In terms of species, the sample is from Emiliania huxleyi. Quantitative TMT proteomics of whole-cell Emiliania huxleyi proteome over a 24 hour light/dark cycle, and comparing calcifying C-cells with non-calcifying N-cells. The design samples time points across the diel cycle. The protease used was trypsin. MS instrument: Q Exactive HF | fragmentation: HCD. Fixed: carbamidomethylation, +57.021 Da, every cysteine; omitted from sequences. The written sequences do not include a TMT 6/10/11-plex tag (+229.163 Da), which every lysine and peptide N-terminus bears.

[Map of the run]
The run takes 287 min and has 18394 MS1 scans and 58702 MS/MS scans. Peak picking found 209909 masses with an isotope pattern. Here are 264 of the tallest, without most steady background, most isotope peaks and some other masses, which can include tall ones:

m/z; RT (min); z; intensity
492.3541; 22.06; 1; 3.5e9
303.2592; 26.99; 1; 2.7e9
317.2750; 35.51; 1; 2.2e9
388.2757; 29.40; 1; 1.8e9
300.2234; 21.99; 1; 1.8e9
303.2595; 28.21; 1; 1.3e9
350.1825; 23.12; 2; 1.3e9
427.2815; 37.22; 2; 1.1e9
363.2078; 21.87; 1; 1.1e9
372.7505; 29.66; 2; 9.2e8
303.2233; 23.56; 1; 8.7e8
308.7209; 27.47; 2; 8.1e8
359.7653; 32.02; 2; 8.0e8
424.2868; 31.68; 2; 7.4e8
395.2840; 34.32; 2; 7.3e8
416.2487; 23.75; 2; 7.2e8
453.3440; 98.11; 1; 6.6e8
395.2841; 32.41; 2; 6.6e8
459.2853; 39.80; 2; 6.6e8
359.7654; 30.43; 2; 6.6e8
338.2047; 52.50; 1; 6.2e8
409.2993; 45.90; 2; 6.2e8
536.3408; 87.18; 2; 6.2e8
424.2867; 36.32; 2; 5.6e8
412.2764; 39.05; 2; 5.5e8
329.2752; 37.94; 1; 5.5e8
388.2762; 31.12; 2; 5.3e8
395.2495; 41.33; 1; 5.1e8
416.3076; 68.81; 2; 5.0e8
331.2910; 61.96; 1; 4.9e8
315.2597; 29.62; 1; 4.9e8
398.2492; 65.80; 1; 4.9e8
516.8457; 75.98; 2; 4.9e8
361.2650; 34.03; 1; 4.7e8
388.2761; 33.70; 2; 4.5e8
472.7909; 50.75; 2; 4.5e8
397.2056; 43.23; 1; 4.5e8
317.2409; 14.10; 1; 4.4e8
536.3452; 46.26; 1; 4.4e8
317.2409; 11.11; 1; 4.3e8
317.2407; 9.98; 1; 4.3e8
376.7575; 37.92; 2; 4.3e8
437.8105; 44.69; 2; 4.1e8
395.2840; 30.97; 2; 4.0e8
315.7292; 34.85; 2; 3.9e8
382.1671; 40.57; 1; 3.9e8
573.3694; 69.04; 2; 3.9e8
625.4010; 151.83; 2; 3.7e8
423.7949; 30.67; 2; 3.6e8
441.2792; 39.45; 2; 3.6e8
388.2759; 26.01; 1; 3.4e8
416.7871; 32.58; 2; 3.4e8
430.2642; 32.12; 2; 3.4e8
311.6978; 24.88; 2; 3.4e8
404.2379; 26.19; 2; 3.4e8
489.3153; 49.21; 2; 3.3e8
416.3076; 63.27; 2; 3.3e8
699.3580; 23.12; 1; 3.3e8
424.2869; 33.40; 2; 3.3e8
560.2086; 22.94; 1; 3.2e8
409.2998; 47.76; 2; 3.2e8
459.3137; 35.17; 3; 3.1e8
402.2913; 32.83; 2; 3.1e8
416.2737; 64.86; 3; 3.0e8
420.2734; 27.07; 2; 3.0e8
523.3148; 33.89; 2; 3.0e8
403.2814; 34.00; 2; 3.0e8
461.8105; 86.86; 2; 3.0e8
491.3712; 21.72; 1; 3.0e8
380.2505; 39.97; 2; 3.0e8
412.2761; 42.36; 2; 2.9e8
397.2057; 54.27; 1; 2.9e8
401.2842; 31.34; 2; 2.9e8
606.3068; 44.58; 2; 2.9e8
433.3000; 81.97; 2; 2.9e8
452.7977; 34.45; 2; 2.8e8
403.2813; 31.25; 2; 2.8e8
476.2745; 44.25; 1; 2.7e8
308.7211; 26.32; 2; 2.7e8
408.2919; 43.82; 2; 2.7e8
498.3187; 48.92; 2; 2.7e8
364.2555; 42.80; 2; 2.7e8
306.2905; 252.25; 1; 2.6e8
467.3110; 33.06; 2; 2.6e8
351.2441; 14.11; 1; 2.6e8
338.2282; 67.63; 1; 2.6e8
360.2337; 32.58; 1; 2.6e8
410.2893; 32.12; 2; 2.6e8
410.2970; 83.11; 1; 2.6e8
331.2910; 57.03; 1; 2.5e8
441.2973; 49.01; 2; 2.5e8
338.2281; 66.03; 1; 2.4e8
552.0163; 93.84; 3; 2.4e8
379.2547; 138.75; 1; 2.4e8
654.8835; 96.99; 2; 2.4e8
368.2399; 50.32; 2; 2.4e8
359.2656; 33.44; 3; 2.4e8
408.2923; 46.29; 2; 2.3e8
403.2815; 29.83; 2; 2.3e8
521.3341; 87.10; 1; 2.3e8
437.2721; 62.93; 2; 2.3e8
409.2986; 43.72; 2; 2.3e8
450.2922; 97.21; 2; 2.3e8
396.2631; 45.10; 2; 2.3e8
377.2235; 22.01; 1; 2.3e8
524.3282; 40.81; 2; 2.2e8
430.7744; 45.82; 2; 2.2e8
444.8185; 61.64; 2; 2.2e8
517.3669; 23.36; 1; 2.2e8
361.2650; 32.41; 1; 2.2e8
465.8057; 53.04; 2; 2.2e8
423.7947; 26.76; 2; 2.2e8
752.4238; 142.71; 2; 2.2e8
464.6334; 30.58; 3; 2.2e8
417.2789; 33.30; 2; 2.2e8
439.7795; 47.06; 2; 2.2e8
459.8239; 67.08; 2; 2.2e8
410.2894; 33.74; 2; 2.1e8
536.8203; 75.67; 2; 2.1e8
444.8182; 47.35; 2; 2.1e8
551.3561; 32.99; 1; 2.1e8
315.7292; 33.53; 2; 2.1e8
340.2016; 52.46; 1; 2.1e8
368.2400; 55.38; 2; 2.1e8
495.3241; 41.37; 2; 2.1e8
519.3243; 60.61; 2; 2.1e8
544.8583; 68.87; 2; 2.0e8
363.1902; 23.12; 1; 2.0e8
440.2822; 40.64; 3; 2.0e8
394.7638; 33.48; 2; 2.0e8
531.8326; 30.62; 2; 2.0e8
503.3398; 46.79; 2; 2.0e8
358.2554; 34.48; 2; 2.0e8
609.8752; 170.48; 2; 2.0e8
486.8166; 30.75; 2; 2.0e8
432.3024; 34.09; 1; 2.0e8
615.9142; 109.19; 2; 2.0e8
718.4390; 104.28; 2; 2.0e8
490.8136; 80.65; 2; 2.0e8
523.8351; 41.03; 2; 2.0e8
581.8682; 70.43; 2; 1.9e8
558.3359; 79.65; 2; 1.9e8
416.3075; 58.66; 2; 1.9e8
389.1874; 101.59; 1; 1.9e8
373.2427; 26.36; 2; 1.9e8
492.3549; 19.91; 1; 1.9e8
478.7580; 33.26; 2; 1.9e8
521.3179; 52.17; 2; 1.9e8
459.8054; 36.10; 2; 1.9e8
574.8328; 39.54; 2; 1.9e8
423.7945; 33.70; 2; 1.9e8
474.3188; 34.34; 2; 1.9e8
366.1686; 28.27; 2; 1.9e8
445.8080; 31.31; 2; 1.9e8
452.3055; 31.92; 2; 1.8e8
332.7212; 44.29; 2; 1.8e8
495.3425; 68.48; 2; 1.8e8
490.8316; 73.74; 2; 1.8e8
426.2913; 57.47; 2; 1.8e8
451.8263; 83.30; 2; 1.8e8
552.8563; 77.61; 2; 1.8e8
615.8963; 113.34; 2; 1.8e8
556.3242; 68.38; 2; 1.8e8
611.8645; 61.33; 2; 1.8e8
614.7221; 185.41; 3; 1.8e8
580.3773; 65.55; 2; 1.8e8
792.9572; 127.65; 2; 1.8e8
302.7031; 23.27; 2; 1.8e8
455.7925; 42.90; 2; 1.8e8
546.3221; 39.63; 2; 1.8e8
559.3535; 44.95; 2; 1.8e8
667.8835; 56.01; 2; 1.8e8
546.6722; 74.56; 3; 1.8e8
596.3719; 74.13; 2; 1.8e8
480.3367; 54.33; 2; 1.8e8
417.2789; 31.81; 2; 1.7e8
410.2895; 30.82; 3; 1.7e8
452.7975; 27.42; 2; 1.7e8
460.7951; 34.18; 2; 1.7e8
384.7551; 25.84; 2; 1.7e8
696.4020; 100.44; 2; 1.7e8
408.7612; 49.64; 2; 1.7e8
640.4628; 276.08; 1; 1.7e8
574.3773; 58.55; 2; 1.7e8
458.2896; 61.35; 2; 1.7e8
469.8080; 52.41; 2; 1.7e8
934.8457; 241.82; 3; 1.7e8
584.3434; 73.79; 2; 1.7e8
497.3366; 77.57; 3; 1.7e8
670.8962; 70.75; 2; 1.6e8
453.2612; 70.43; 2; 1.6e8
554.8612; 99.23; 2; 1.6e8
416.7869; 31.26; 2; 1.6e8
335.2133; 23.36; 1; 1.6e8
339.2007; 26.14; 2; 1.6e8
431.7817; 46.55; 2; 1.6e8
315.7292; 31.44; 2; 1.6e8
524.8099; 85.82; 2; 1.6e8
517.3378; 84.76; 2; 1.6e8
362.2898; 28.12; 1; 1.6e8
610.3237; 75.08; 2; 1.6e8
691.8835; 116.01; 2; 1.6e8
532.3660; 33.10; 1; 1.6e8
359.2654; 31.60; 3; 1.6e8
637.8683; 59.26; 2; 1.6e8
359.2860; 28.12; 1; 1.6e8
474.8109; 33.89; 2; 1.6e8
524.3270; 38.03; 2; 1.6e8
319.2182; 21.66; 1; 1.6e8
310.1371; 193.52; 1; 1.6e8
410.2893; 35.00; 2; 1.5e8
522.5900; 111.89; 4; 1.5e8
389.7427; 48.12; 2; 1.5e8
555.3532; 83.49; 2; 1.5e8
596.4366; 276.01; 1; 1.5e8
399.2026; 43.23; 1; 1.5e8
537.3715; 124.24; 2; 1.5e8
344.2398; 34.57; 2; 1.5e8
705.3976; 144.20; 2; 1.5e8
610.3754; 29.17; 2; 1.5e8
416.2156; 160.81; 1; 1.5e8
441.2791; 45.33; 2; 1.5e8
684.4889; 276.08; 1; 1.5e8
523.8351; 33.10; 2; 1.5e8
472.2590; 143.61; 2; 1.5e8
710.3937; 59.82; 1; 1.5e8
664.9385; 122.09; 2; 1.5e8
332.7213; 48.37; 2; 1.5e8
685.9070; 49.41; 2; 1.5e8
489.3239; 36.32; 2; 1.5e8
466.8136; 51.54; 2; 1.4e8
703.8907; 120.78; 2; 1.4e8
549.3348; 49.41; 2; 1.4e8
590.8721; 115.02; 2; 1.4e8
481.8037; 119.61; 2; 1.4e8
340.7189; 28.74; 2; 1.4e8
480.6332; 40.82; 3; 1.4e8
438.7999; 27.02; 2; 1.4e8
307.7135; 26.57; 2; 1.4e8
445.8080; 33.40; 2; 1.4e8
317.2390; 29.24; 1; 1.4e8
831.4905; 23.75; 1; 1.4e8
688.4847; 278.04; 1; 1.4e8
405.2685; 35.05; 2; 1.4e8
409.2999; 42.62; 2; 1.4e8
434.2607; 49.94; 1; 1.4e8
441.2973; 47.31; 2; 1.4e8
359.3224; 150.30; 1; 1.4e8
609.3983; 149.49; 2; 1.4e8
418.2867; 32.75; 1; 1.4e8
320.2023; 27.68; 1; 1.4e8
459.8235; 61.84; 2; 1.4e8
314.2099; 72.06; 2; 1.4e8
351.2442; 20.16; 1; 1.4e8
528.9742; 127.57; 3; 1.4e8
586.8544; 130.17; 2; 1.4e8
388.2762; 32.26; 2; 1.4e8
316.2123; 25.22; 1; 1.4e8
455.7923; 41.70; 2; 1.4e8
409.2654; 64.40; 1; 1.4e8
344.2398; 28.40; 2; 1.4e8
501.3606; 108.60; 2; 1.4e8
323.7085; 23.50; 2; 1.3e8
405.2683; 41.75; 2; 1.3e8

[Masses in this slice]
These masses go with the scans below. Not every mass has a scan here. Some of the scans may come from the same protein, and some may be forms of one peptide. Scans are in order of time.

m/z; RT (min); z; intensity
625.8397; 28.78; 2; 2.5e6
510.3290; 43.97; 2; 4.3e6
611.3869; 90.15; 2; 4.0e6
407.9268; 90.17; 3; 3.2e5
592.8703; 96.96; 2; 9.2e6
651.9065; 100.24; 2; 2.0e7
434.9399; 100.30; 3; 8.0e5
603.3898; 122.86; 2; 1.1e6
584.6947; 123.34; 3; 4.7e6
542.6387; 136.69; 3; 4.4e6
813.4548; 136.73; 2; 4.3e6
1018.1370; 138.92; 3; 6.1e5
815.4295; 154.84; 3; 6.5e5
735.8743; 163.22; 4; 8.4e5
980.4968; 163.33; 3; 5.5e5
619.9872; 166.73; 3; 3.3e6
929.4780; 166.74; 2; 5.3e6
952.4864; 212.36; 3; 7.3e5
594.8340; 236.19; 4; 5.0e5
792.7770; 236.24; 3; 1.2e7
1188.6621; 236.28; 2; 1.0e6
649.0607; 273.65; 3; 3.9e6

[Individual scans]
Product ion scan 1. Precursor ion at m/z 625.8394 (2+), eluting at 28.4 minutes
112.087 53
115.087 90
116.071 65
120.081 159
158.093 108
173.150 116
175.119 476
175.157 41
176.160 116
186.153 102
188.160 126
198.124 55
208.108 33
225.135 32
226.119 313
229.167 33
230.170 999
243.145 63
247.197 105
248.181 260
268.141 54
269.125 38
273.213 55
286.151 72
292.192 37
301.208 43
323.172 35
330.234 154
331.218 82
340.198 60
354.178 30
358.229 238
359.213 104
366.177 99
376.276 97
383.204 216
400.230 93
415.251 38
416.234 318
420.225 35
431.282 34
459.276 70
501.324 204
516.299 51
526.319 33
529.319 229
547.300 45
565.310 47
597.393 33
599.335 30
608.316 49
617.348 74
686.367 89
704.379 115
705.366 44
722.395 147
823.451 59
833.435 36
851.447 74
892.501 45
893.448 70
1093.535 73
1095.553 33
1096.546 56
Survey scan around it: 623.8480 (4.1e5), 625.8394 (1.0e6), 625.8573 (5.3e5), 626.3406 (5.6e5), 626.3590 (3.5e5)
Fragment annotation: 175.12 y1; 400.23 y3; 547.30 y4; 893.45 y8; 358.23 b1; 459.28 b2; 516.30 b3; 617.35 b4; 704.38 b5; 851.45 b6; 158.09 y1-NH3; 286.15 y2-NH3; 383.20 y3-NH3; 599.34 b4-H2O; 686.37 b5-H2O; 833.44 b6-H2O; 330.23 a1; 431.28 a2; 823.45 a6; 112.09 Imm-R-NH3; 120.08 Imm-F; 230.17 whole tag
Best match: QTGTSFPQR
Estimated probability: 0.99

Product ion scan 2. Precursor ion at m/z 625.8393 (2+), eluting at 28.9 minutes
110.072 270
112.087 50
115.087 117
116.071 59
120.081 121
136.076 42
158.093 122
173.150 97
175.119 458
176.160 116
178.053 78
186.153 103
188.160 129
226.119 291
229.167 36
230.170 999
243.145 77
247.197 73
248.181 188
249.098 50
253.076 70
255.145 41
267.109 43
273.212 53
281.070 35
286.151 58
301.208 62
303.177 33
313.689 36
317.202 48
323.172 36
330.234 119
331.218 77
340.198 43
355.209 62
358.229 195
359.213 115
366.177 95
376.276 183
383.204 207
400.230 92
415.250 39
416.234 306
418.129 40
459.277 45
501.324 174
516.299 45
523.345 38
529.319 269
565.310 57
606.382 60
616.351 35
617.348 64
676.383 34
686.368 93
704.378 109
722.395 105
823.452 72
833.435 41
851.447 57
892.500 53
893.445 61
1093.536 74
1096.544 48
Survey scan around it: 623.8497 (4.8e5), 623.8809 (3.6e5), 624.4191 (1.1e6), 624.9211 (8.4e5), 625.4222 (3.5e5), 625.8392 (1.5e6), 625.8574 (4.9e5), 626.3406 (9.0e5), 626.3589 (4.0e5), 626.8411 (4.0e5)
The same precursor as scan 1. Recurring here: scan 1's b2, b3, b4, b5, b6, y1, y3 and y8.
Fragment annotation: 175.12 y1; 303.18 y2; 400.23 y3; 893.45 y8; 358.23 b1; 459.28 b2; 516.30 b3; 617.35 b4; 704.38 b5; 851.45 b6; 158.09 y1-NH3; 286.15 y2-NH3; 383.20 y3-NH3; 686.37 b5-H2O; 833.44 b6-H2O; 330.23 a1; 676.38 a5; 823.45 a6; 112.09 Imm-R-NH3; 120.08 Imm-F; 230.17 whole tag
Best match: QTGTSFPQR
Estimated probability: 0.99

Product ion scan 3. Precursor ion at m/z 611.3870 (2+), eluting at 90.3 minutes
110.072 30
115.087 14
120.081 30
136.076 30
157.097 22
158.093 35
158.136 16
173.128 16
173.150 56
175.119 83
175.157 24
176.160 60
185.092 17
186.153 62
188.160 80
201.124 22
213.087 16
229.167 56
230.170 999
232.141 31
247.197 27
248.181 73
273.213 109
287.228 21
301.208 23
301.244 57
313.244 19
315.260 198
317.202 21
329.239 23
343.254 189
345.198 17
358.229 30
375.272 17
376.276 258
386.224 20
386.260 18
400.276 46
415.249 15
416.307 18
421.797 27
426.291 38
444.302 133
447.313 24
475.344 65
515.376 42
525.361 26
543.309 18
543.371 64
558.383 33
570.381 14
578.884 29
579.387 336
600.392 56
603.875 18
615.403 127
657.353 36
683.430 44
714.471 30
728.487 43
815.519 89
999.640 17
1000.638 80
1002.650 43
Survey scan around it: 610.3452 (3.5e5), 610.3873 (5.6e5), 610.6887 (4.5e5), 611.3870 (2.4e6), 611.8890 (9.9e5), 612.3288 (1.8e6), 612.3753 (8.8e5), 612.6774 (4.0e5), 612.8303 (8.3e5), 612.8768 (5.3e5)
Fragment annotation: 376.28 y1; 475.34 y2; 343.25 b1; 444.30 b2; 543.37 b3; 600.39 b4; 558.38 y3-CH4SO; 615.40 y4-CH4SO; 714.47 y5-CH4SO; 815.52 y6-CH4SO; 426.29 b2-H2O; 525.36 b3-H2O; 683.43 b5-CH4SO; 315.26 a1; 416.31 a2; 515.38 a3; 579.39 prec-CH4SO^2; 230.17 whole tag
Best match: ITVGM[Oxidation]VK
Estimated probability: 0.98

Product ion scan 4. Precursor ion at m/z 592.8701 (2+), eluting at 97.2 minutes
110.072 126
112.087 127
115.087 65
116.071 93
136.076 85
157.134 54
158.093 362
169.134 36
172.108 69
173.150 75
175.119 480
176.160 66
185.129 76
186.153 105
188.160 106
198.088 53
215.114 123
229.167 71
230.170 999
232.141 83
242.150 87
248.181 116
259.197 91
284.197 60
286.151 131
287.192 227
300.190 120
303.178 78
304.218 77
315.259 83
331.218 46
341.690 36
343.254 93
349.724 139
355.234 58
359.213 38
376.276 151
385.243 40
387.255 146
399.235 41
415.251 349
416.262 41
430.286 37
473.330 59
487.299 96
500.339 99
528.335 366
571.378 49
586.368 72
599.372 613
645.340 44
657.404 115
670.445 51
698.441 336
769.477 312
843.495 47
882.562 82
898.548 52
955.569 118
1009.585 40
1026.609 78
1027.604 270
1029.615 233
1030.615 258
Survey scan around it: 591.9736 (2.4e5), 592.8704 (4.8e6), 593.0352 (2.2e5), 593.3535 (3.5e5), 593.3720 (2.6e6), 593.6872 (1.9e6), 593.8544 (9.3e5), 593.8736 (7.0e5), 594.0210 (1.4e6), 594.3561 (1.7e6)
Fragment annotation: 175.12 y1; 232.14 y2; 303.18 y3; 416.26 y4; 487.30 y5; 586.37 y6; 657.40 y7; 898.55 y9; 287.19 b1; 415.25 b2; 528.34 b3; 599.37 b4; 698.44 b5; 769.48 b6; 882.56 b7; 158.09 y1-NH3; 215.11 y2-NH3; 286.15 y3-NH3; 399.24 y4-NH3; 259.20 a1; 387.26 a2; 500.34 a3; 571.38 a4; 670.45 a5; 157.13 internal LA-CO; 185.13 internal LA; 242.15 internal QL; 284.20 internal LAV; 355.23 internal LAVA; 112.09 Imm-R-NH3; 230.17 whole tag
Best match: GQLAVALAGR
Estimated probability: 0.99

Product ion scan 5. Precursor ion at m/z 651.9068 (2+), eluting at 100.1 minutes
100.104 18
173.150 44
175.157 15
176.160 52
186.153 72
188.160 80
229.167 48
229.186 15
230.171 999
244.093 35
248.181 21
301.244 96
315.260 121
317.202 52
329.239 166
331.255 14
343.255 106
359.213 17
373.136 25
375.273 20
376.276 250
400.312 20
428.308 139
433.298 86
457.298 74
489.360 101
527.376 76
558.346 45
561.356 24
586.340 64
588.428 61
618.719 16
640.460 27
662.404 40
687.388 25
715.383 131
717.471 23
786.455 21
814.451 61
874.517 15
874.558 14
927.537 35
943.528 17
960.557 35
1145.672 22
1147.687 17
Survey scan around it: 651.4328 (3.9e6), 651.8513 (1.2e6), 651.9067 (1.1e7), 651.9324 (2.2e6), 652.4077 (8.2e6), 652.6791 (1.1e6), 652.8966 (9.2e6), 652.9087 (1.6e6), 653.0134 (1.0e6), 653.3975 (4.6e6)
Fragment annotation: 376.28 y1; 489.36 y2; 588.43 y3; 717.47 y4; 960.56 y6; 343.26 b1; 457.30 b2; 586.34 b3; 715.38 b4; 814.45 b5; 927.54 b6; 943.53 y6-NH3; 315.26 a1; 558.35 a3; 687.39 a4; 786.46 a5; 373.14 internal NEE; 230.17 whole tag
Best match: INEEVIK
Estimated probability: 0.99

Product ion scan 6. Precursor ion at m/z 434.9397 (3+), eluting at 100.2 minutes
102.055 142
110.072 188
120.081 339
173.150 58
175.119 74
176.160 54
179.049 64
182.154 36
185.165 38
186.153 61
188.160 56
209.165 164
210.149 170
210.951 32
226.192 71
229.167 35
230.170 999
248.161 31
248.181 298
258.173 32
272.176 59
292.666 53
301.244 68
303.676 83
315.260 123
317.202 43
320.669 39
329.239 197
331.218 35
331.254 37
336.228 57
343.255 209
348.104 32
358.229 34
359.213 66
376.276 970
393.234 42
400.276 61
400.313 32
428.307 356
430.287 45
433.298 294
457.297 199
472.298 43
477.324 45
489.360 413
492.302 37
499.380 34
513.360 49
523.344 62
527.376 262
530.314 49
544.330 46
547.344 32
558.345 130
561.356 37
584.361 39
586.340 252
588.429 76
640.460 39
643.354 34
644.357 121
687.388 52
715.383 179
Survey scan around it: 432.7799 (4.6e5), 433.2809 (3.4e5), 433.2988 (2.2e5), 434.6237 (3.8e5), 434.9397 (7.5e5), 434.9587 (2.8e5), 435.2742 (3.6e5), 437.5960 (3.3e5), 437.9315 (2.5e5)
The same neutral mass as scan 5, in a different charge state and at about the same time. Recurring here: that scan's b1, b2, b3, b4, y1, y2 and y3.
Fragment annotation: 376.28 y1; 489.36 y2; 588.43 y3; 343.26 b1; 457.30 b2; 586.34 b3; 715.38 b4; 315.26 a1; 558.35 a3; 687.39 a4; 102.06 Imm-E; 230.17 whole tag
Best match: INEEVIK
Estimated probability: 0.98

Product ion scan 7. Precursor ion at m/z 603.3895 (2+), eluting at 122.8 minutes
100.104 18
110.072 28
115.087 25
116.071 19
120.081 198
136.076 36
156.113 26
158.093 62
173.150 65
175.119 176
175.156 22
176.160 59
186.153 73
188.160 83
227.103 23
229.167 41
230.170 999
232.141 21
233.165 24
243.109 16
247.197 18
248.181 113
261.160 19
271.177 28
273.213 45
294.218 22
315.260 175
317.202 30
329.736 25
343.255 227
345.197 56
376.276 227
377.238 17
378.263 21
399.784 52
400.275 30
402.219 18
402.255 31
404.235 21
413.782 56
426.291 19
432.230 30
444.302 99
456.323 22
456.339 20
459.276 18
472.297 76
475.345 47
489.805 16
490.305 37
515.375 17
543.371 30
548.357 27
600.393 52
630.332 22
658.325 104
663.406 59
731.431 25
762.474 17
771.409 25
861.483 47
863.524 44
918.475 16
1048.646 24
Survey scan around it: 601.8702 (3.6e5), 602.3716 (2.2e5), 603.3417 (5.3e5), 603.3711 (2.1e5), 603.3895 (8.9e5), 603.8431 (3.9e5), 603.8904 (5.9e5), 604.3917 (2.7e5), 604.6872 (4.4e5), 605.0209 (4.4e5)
Relative to scan 3, this peptide measures about 15.99 Da lighter. Recurring here: that scan's b1, b2, b3, b4, y1 and y2.
Fragment annotation: 376.28 y1; 475.35 y2; 663.41 y4; 762.47 y5; 863.52 y6; 343.26 b1; 444.30 b2; 543.37 b3; 600.39 b4; 731.43 b5; 426.29 b2-H2O; 315.26 a1; 515.38 a3; 230.17 whole tag
Best match: ITVGMVK
Estimated probability: 0.99

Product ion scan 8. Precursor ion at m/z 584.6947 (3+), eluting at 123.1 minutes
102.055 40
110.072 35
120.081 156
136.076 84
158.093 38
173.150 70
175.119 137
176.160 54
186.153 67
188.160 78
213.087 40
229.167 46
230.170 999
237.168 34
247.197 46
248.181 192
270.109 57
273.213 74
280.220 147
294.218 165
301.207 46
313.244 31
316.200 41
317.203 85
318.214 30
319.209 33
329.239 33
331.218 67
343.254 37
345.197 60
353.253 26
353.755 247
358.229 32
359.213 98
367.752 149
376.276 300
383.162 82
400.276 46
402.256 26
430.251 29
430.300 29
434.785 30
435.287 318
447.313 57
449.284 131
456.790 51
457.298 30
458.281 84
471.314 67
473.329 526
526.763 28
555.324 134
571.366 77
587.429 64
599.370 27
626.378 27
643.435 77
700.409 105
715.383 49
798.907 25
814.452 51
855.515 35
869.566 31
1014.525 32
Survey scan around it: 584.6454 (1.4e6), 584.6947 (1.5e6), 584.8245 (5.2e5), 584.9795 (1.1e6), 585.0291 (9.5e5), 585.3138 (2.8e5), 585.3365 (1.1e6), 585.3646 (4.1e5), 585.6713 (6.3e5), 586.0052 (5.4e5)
Fragment annotation: 376.28 y1; 473.33 y2; 237.17 y2^2; 643.44 y4; 855.52 y6; 587.43 b1; 294.22 b1^2; 367.75 b2^2; 449.28 b3^2; 555.32 b5^2; 869.57 a3; 270.11 internal PDG; 120.08 Imm-F; 136.08 Imm-Y; 230.17 whole tag
Best match: KFYPDGLPK
Estimated probability: 0.99

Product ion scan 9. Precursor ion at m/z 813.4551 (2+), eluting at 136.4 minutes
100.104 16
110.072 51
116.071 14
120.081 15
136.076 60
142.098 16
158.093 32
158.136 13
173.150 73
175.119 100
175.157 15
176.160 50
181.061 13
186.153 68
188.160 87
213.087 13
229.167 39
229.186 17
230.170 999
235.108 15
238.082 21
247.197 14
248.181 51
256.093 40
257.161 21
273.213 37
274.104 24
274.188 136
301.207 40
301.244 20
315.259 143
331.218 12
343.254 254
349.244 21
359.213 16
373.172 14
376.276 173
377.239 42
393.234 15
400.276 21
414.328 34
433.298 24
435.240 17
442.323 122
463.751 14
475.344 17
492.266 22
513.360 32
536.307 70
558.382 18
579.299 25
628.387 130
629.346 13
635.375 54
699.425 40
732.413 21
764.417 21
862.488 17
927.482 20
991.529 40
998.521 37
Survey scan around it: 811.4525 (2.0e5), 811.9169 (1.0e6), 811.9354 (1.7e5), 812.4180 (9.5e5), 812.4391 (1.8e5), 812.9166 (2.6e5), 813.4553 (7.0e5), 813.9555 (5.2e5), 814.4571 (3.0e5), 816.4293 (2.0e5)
Fragment annotation: 376.28 y1; 536.31 y2; 635.38 y3; 764.42 y4; 927.48 y5; 998.52 y6; 343.25 b1; 442.32 b2; 513.36 b3; 628.39 b4; 699.43 b5; 862.49 b6; 991.53 b7; 315.26 a1; 414.33 a2; 136.08 Imm-Y; 230.17 whole tag
Best match: LVADAYEVCK
Estimated probability: 0.99

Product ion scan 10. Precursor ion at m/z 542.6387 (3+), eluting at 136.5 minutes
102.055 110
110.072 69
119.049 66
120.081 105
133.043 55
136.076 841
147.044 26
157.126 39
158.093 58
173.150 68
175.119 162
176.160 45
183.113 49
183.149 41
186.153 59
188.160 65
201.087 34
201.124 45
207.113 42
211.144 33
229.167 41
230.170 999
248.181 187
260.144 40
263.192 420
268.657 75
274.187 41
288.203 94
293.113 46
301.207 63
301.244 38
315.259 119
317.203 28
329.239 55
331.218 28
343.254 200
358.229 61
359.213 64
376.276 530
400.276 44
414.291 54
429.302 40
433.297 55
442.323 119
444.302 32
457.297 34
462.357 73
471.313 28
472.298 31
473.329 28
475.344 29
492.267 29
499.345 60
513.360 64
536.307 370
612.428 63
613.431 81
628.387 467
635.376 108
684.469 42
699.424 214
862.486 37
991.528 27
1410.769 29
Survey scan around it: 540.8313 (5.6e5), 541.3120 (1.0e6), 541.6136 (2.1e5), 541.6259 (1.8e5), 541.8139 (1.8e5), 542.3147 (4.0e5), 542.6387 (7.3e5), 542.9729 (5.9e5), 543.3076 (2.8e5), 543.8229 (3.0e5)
Same neutral mass as scan 9, in a different charge state and at about the same time. Shared peaks include that scan's b3, b4, b5, b6, b7, y1, y2 and y3.
Fragment annotation: 376.28 y1; 536.31 y2; 268.66 y2^2; 635.38 y3; 343.25 b1; 442.32 b2; 513.36 b3; 628.39 b4; 699.42 b5; 862.49 b6; 991.53 b7; 260.14 y2-NH3^2; 315.26 a1; 293.11 internal YE; 102.06 Imm-E; 133.04 Imm-C(cam); 136.08 Imm-Y; 230.17 whole tag
Best match: LVADAYEVCK
Estimated probability: 0.99

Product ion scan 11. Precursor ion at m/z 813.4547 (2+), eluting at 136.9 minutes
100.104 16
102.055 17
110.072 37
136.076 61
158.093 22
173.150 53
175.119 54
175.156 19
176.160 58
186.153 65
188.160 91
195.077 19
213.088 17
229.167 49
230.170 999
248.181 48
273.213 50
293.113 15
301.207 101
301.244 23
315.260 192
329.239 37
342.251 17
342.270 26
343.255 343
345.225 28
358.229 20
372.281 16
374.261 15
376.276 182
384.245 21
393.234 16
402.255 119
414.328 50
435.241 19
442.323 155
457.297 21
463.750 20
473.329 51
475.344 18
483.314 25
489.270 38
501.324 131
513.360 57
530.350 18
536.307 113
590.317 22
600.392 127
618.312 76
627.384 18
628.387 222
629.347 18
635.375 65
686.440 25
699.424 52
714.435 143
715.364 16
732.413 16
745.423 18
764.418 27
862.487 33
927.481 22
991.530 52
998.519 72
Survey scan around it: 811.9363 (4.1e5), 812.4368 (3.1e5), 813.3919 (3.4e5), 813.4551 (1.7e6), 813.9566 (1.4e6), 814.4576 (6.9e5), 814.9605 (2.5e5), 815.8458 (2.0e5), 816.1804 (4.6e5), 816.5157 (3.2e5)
Same neutral mass as scan 10, at another charge and at about the same time. Shared peaks include that scan's b3, b4, b5, b6, b7, y1, y2 and y3.
Fragment annotation: 376.28 y1; 536.31 y2; 635.38 y3; 764.42 y4; 927.48 y5; 998.52 y6; 343.26 b1; 442.32 b2; 513.36 b3; 628.39 b4; 699.42 b5; 862.49 b6; 991.53 b7; 315.26 a1; 414.33 a2; 600.39 a4; 102.06 Imm-E; 136.08 Imm-Y; 230.17 whole tag
Best match: LVADAYEVCK
Estimated probability: 0.99

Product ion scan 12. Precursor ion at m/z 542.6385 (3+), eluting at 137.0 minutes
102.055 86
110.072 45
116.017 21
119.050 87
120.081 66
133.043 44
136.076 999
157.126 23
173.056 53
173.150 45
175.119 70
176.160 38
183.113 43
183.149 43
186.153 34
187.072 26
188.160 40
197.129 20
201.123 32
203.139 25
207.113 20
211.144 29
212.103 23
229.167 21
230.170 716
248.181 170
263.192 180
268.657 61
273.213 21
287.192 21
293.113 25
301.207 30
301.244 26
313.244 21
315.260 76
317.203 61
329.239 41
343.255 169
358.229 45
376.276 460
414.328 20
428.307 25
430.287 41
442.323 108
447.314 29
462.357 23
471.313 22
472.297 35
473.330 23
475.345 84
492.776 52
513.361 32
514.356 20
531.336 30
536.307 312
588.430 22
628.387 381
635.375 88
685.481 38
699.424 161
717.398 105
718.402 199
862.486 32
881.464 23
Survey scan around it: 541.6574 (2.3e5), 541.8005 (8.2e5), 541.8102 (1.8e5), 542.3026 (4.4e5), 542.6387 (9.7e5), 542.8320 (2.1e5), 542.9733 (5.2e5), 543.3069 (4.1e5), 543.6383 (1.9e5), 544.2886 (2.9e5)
Same precursor as scan 10. Recurring here: scan 10's b3, b4, b5, b6, y1, y2, y2^2 and y3.
Fragment annotation: 376.28 y1; 536.31 y2; 268.66 y2^2; 635.38 y3; 343.26 b1; 442.32 b2; 513.36 b3; 628.39 b4; 699.42 b5; 862.49 b6; 315.26 a1; 414.33 a2; 187.07 internal AD; 293.11 internal YE; 102.06 Imm-E; 133.04 Imm-C(cam); 136.08 Imm-Y; 230.17 whole tag
Best match: LVADAYEVCK
Estimated probability: 0.99

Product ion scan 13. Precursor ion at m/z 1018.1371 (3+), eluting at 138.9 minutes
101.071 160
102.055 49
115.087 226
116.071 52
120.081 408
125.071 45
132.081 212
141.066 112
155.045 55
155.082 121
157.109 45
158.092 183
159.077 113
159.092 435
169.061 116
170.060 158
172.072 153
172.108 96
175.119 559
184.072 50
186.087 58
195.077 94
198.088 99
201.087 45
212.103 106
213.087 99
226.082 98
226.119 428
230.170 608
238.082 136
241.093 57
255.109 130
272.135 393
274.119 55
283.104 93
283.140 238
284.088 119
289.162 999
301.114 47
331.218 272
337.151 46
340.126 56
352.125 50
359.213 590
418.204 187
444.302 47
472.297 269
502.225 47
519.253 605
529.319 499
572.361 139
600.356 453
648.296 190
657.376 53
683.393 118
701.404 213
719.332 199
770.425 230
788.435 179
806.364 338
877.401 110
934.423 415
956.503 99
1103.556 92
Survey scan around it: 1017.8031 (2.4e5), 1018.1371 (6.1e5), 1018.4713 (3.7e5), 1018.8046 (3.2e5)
Fragment annotation: 175.12 y1; 289.16 y2; 418.20 y3; 519.25 y4; 648.30 y5; 719.33 y6; 806.36 y7; 877.40 y8; 934.42 y9; 359.21 b1; 472.30 b2; 529.32 b3; 600.36 b4; 701.40 b5; 788.44 b6; 1103.56 b8; 157.11 y1-H2O; 158.09 y1-NH3; 272.14 y2-NH3; 502.23 y4-NH3; 683.39 b5-H2O; 770.43 b6-H2O; 956.50 b7-H2O; 331.22 a1; 444.30 a2; 572.36 a4; 141.07 internal AS-H2O; 155.08 internal GP; 159.08 internal AS; 172.07 internal GN; 186.09 internal QG; 201.09 internal AE; 226.12 internal PQ; 274.12 internal SW; 283.14 internal GPQ; 301.11 internal GDQ; 101.07 Imm-Q; 102.06 Imm-E; 120.08 Imm-F; 159.09 Imm-W; 230.17 whole tag
Best match: ELGATSWEGDQGNGGFGPQGASAETENR picked at isotope +1
Estimated probability: 0.98

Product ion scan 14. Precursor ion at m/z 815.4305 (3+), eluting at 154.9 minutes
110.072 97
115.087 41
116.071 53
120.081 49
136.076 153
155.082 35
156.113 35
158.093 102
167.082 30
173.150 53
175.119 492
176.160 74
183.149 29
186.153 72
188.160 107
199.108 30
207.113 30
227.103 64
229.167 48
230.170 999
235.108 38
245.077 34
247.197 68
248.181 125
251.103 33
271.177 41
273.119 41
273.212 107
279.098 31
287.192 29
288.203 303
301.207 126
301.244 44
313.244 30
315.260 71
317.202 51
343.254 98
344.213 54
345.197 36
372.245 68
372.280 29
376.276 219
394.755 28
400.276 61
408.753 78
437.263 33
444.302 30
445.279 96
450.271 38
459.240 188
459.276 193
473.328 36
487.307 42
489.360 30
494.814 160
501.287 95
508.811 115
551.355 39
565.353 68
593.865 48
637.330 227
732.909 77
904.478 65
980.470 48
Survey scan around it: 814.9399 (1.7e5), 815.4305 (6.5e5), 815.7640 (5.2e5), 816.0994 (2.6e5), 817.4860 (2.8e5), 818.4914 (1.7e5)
Fragment annotation: 175.12 y1; 637.33 y5; 980.47 y8; 344.21 b1; 459.24 b2; 408.75 b3^2; 459.28 b4^2; 508.81 b5^2; 565.35 b6^2; 593.87 b7^2; 732.91 b9^2; 904.48 b12^2; 158.09 y1-NH3; 273.12 y2-NH3; 450.27 b4-H2O^2; 136.08 Imm-Y; 230.17 whole tag
Best match: NDKTVIGYDEVDYAIDR
Estimated probability: 0.99

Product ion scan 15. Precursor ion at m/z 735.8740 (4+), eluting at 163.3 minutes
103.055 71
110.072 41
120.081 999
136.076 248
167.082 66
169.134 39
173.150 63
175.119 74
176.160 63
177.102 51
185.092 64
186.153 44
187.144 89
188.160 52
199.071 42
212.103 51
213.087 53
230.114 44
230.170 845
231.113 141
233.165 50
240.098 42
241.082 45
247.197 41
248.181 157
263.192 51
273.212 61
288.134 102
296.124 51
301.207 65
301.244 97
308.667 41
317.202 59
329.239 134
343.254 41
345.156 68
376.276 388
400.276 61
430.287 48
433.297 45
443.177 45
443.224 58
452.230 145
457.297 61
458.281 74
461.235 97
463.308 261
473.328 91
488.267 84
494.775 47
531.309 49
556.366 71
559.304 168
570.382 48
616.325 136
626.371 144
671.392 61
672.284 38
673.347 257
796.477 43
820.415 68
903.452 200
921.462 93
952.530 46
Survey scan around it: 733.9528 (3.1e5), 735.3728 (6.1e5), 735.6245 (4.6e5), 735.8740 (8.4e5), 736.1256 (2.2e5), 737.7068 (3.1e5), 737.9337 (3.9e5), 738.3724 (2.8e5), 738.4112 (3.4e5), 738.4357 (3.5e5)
Fragment annotation: 376.28 y1; 463.31 y2; 626.37 y3; 796.48 y5; 317.20 b1; 488.27 b3; 559.30 b4; 616.33 b5; 673.35 b6; 820.42 b7; 921.46 b8; 952.53 y7-H2O; 903.45 b8-H2O; 531.31 a4; 167.08 internal PS-H2O; 185.09 internal PS; 443.18 internal PSEE; 120.08 Imm-F; 136.08 Imm-Y; 230.17 whole tag
Best match: SNGAGGFTLFAPSEEQM[Oxidation]SSGLYSK picked at isotope +1
Estimated probability: 0.85

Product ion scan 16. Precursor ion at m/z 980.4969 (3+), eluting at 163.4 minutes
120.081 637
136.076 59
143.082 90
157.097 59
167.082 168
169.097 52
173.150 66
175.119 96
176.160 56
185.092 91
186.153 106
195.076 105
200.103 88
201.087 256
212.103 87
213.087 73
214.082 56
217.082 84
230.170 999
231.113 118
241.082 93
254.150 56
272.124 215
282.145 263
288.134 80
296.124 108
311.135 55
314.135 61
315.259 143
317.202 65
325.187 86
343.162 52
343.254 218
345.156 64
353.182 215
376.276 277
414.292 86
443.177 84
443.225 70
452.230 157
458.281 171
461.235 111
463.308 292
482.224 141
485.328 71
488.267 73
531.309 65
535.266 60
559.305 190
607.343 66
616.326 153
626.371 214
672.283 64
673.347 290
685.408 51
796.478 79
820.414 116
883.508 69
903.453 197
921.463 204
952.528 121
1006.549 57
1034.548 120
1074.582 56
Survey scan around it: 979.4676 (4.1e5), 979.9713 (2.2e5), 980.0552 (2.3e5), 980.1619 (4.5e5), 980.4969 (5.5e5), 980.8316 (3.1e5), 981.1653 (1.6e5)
Fragment annotation: 376.28 y1; 463.31 y2; 626.37 y3; 796.48 y5; 883.51 y6; 317.20 b1; 488.27 b3; 559.31 b4; 616.33 b5; 673.35 b6; 820.41 b7; 921.46 b8; 1034.55 b9; 952.53 y7-H2O; 903.45 b8-H2O; 531.31 a4; 1006.55 a9; 296.12 internal PSE-H2O; 314.14 internal PSE; 443.18 internal PSEE; 120.08 Imm-F; 136.08 Imm-Y; 230.17 whole tag
Best match: SNGAGGFTLFAPSEEQM[Oxidation]SSGLYSK
Estimated probability: 0.90

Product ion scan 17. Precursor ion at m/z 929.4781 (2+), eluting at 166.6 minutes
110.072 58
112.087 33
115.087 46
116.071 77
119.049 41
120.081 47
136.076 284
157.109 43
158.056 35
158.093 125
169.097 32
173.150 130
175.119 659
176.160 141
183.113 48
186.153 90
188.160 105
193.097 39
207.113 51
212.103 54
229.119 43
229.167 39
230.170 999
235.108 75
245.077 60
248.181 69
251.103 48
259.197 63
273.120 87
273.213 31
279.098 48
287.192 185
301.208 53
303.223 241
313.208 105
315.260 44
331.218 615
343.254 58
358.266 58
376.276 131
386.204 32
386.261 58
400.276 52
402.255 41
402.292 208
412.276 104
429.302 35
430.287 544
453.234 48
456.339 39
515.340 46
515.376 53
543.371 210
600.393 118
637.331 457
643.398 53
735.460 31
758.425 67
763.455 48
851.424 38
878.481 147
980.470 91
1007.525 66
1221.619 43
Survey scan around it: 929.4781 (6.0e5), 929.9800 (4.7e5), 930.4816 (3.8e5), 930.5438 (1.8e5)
Relative to scan 14, the neutral mass is about 586.33 Da lighter. Recurring here: scan 14's y1, y5 and y8.
Fragment annotation: 175.12 y1; 637.33 y5; 851.42 y7; 980.47 y8; 331.22 b1; 430.29 b2; 543.37 b3; 600.39 b4; 763.46 b5; 878.48 b6; 1007.53 b7; 1221.62 b9; 157.11 y1-H2O; 158.09 y1-NH3; 273.12 y2-NH3; 386.20 y3-NH3; 412.28 b2-H2O; 303.22 a1; 402.29 a2; 515.38 a3; 735.46 a5; 207.11 internal YA-CO; 229.12 internal EV; 235.11 internal YA; 245.08 internal DE; 251.10 internal YD-CO; 279.10 internal YD; 112.09 Imm-R-NH3; 136.08 Imm-Y; 230.17 whole tag
Best match: TVIGYDEVDYAIDR
Estimated probability: 0.99

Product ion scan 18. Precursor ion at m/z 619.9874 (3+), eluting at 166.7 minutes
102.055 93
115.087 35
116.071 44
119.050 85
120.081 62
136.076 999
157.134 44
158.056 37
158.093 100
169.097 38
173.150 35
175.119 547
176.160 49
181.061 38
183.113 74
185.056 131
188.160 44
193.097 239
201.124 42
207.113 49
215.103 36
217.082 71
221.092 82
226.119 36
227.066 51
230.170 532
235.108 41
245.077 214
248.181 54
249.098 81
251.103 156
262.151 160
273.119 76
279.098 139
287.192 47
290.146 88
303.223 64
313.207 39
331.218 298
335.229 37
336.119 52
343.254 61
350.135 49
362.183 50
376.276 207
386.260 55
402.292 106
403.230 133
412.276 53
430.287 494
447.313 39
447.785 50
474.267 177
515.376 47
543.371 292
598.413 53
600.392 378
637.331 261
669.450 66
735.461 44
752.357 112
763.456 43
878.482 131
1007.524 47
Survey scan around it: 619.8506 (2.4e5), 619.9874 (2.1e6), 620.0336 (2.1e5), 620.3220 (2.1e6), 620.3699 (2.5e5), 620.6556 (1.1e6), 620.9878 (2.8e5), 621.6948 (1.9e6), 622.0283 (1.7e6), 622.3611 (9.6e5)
Same neutral mass as scan 17, in a different charge state and at about the same time. Recurring here: that scan's b2, b3, b4, b5, b6, b7, y1 and y5.
Fragment annotation: 175.12 y1; 290.15 y2; 403.23 y3; 474.27 y4; 637.33 y5; 752.36 y6; 331.22 b1; 430.29 b2; 543.37 b3; 600.39 b4; 763.46 b5; 878.48 b6; 1007.52 b7; 158.09 y1-NH3; 273.12 y2-NH3; 412.28 b2-H2O; 303.22 a1; 402.29 a2; 515.38 a3; 735.46 a5; 193.10 internal GY-CO; 207.11 internal YA-CO; 215.10 internal VD; 217.08 internal DE-CO; 221.09 internal GY; 227.07 internal DE-H2O; 235.11 internal YA; 245.08 internal DE; 251.10 internal YD-CO; 279.10 internal YD; 336.12 internal GYD; 350.14 internal DYA; 102.06 Imm-E; 136.08 Imm-Y; 230.17 whole tag
Best match: TVIGYDEVDYAIDR
Estimated probability: 0.99

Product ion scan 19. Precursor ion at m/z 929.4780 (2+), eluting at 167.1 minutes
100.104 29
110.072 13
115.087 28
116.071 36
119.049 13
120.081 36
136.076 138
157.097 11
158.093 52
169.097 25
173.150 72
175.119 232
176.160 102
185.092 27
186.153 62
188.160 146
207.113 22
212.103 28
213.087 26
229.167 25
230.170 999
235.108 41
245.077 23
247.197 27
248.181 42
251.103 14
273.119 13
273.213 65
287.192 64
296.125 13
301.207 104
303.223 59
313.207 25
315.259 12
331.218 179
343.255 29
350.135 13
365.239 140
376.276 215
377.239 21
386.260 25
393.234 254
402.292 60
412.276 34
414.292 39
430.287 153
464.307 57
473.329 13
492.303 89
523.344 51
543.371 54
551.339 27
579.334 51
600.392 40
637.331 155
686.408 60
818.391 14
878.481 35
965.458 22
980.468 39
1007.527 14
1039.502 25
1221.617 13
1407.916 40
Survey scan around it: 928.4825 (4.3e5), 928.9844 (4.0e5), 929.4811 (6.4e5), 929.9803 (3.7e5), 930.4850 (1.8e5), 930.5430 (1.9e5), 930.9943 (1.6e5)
The same precursor as scan 17. The peaks in common include that scan's b3, b4, b6, b7, b9, y1, y5 and y8.
Fragment annotation: 175.12 y1; 637.33 y5; 980.47 y8; 331.22 b1; 430.29 b2; 543.37 b3; 600.39 b4; 878.48 b6; 1007.53 b7; 1221.62 b9; 158.09 y1-NH3; 273.12 y2-NH3; 412.28 b2-H2O; 303.22 a1; 402.29 a2; 350.14 internal DYA; 136.08 Imm-Y; 230.17 whole tag
Best match: TVIGYDEVDYAIDR
Estimated probability: 0.99

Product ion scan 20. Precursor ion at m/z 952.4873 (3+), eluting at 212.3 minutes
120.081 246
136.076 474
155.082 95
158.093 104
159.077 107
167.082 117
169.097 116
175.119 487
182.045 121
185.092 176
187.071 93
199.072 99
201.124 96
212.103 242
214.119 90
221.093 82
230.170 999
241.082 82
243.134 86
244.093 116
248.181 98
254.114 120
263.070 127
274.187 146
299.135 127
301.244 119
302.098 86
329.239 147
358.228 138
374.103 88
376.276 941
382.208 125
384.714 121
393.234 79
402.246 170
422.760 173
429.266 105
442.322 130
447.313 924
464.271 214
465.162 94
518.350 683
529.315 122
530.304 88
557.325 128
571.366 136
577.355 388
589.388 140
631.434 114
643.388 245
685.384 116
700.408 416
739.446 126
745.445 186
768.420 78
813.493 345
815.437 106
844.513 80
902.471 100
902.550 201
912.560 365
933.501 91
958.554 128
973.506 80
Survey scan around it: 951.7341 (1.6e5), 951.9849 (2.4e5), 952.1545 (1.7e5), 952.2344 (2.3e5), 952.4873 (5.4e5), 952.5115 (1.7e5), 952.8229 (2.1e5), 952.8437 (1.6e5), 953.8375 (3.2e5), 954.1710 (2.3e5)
Fragment annotation: 175.12 y1; 274.19 y2; 402.25 y3; 530.30 y4; 643.39 y5; 815.44 y7; 902.47 y8; 973.51 y9; 329.24 b1; 442.32 b2; 571.37 b3; 700.41 b4; 813.49 b5; 912.56 b6; 158.09 y1-NH3; 301.24 a1; 302.10 internal GED; 465.16 internal YGED; 136.08 Imm-Y; 230.17 whole tag
Best match: VIEEIVYGEDM[Oxidation]VTTGASGDLQQVR picked at isotope +1
Estimated probability: 0.99

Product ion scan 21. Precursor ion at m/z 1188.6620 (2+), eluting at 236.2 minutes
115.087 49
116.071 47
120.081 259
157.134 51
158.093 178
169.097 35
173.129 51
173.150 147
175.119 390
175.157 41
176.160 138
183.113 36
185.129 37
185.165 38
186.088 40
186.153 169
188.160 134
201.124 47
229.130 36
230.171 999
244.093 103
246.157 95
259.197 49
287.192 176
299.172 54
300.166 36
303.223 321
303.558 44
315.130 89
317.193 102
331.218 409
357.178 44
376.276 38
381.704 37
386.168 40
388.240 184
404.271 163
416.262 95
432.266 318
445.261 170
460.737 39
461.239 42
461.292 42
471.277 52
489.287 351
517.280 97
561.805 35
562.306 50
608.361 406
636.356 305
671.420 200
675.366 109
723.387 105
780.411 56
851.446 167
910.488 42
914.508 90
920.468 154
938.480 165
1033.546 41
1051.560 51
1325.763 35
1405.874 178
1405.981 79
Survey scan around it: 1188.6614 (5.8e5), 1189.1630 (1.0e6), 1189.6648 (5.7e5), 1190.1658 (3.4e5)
Fragment annotation: 175.12 y1; 246.16 y2; 317.19 y3; 416.26 y4; 671.42 y7; 914.51 y9; 1325.76 y13; 331.22 b1; 432.27 b2; 489.29 b3; 636.36 b4; 723.39 b5; 780.41 b6; 851.45 b7; 938.48 b8; 1051.56 b9; 158.09 y1-NH3; 229.13 y2-NH3; 300.17 y3-NH3; 471.28 b3-H2O; 920.47 b8-H2O; 1033.55 b9-H2O; 303.22 a1; 404.27 a2; 461.29 a3; 608.36 a4; 910.49 a8; 157.13 internal LA-CO; 173.13 internal SL-CO; 183.11 internal SL-H2O; 185.13 internal LA; 186.09 internal AN; 201.12 internal SL; 244.09 internal NE; 299.17 internal LAN; 315.13 internal NEA; 357.18 internal LNE; 386.17 internal NEAA; 120.08 Imm-F; 230.17 whole tag
Best match: TTGFSGASLANLLNEAAIVAAR
Estimated probability: 0.99

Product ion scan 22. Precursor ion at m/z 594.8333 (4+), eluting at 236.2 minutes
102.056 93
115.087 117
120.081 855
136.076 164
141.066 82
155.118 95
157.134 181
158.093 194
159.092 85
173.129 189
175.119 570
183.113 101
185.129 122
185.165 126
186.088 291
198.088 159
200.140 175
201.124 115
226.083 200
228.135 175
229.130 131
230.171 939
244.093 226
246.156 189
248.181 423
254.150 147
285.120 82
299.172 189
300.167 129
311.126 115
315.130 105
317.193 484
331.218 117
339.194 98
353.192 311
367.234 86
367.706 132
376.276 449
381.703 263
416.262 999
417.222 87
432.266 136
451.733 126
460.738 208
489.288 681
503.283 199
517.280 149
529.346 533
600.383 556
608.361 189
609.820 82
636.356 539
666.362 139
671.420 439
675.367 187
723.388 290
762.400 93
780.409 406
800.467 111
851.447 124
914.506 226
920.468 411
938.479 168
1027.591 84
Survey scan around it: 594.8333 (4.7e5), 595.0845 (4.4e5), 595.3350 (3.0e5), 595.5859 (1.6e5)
Same neutral mass as scan 21, at another charge and at about the same time. Shared peaks include that scan's b7, b8, y1, y2, y3, y4, y7 and y9.
Fragment annotation: 175.12 y1; 246.16 y2; 317.19 y3; 416.26 y4; 529.35 y5; 600.38 y6; 671.42 y7; 800.47 y8; 914.51 y9; 1027.59 y10; 331.22 b1; 432.27 b2; 489.29 b3; 636.36 b4; 723.39 b5; 780.41 b6; 851.45 b7; 938.48 b8; 158.09 y1-NH3; 229.13 y2-NH3; 300.17 y3-NH3; 762.40 b6-H2O; 920.47 b8-H2O; 608.36 a4; 157.13 internal LA-CO; 173.13 internal SL-CO; 183.11 internal SL-H2O; 185.13 internal LA; 186.09 internal AN; 200.14 internal NL-CO; 201.12 internal SL; 226.08 internal NE-H2O; 228.14 internal NL; 244.09 internal NE; 299.17 internal LAN; 315.13 internal NEA; 102.06 Imm-E; 120.08 Imm-F; 230.17 whole tag
Best match: TTGFSGASLANLLNEAAIVAAR
Estimated probability: 0.99

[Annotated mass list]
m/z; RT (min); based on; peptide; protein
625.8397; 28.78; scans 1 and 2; QTGTSFPQR; ATP-dependent metalloprotease FtsH (R1BCR3)
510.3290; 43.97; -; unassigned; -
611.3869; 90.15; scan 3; ITVGM[Oxidation]VK; ATP-dependent metalloprotease FtsH (R1BCR3)
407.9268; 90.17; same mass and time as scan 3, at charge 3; ITVGM[Oxidation]VK; ATP-dependent metalloprotease FtsH (R1BCR3)
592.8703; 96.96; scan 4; GQLAVALAGR; ATP-dependent metalloprotease FtsH (R1BCR3)
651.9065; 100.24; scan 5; INEEVIK; ATP-dependent metalloprotease FtsH (R1BCR3)
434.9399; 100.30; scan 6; INEEVIK; ATP-dependent metalloprotease FtsH (R1BCR3)
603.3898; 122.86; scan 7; ITVGMVK; ATP-dependent metalloprotease FtsH (R1BCR3)
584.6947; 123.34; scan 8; KFYPDGLPK; ATP-dependent metalloprotease FtsH (R1BCR3)
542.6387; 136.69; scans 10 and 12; LVADAYEVCK; ATP-dependent metalloprotease FtsH (R1BCR3)
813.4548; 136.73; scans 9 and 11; LVADAYEVCK; ATP-dependent metalloprotease FtsH (R1BCR3)
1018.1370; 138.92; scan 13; ELGATSWEGDQGNGGFGPQGASAETENR picked at isotope +1; ATP-dependent metalloprotease FtsH (R1BCR3)
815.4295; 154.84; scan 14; NDKTVIGYDEVDYAIDR; ATP-dependent metalloprotease FtsH (R1BCR3)
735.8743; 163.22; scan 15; SNGAGGFTLFAPSEEQM[Oxidation]SSGLYSK picked at isotope +1; ATP-dependent metalloprotease FtsH (R1BCR3)
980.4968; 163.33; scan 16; SNGAGGFTLFAPSEEQM[Oxidation]SSGLYSK; ATP-dependent metalloprotease FtsH (R1BCR3)
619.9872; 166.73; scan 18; TVIGYDEVDYAIDR; ATP-dependent metalloprotease FtsH (R1BCR3)
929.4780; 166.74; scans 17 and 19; TVIGYDEVDYAIDR; ATP-dependent metalloprotease FtsH (R1BCR3)
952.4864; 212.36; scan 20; VIEEIVYGEDM[Oxidation]VTTGASGDLQQVR picked at isotope +1; ATP-dependent metalloprotease FtsH (R1BCR3)
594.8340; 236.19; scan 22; TTGFSGASLANLLNEAAIVAAR; ATP-dependent metalloprotease FtsH (R1BCR3)
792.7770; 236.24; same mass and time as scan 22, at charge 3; TTGFSGASLANLLNEAAIVAAR; ATP-dependent metalloprotease FtsH (R1BCR3)
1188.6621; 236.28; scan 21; TTGFSGASLANLLNEAAIVAAR; ATP-dependent metalloprotease FtsH (R1BCR3)
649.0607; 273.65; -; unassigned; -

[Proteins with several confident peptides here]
- Scans 1, 2, 3, 4, 5, 6, 7, 8, 9, 10, 11, 12, 13, 14, 15, 16, 17, 18, 19, 20, 21 and 22: 12 peptides of ATP-dependent metalloprotease FtsH (EMIHUDRAFT_416950, R1BCR3). These scans cover residues 407-461, 494-517, 522-555, 571-615 and 649-657 of its 669 residues.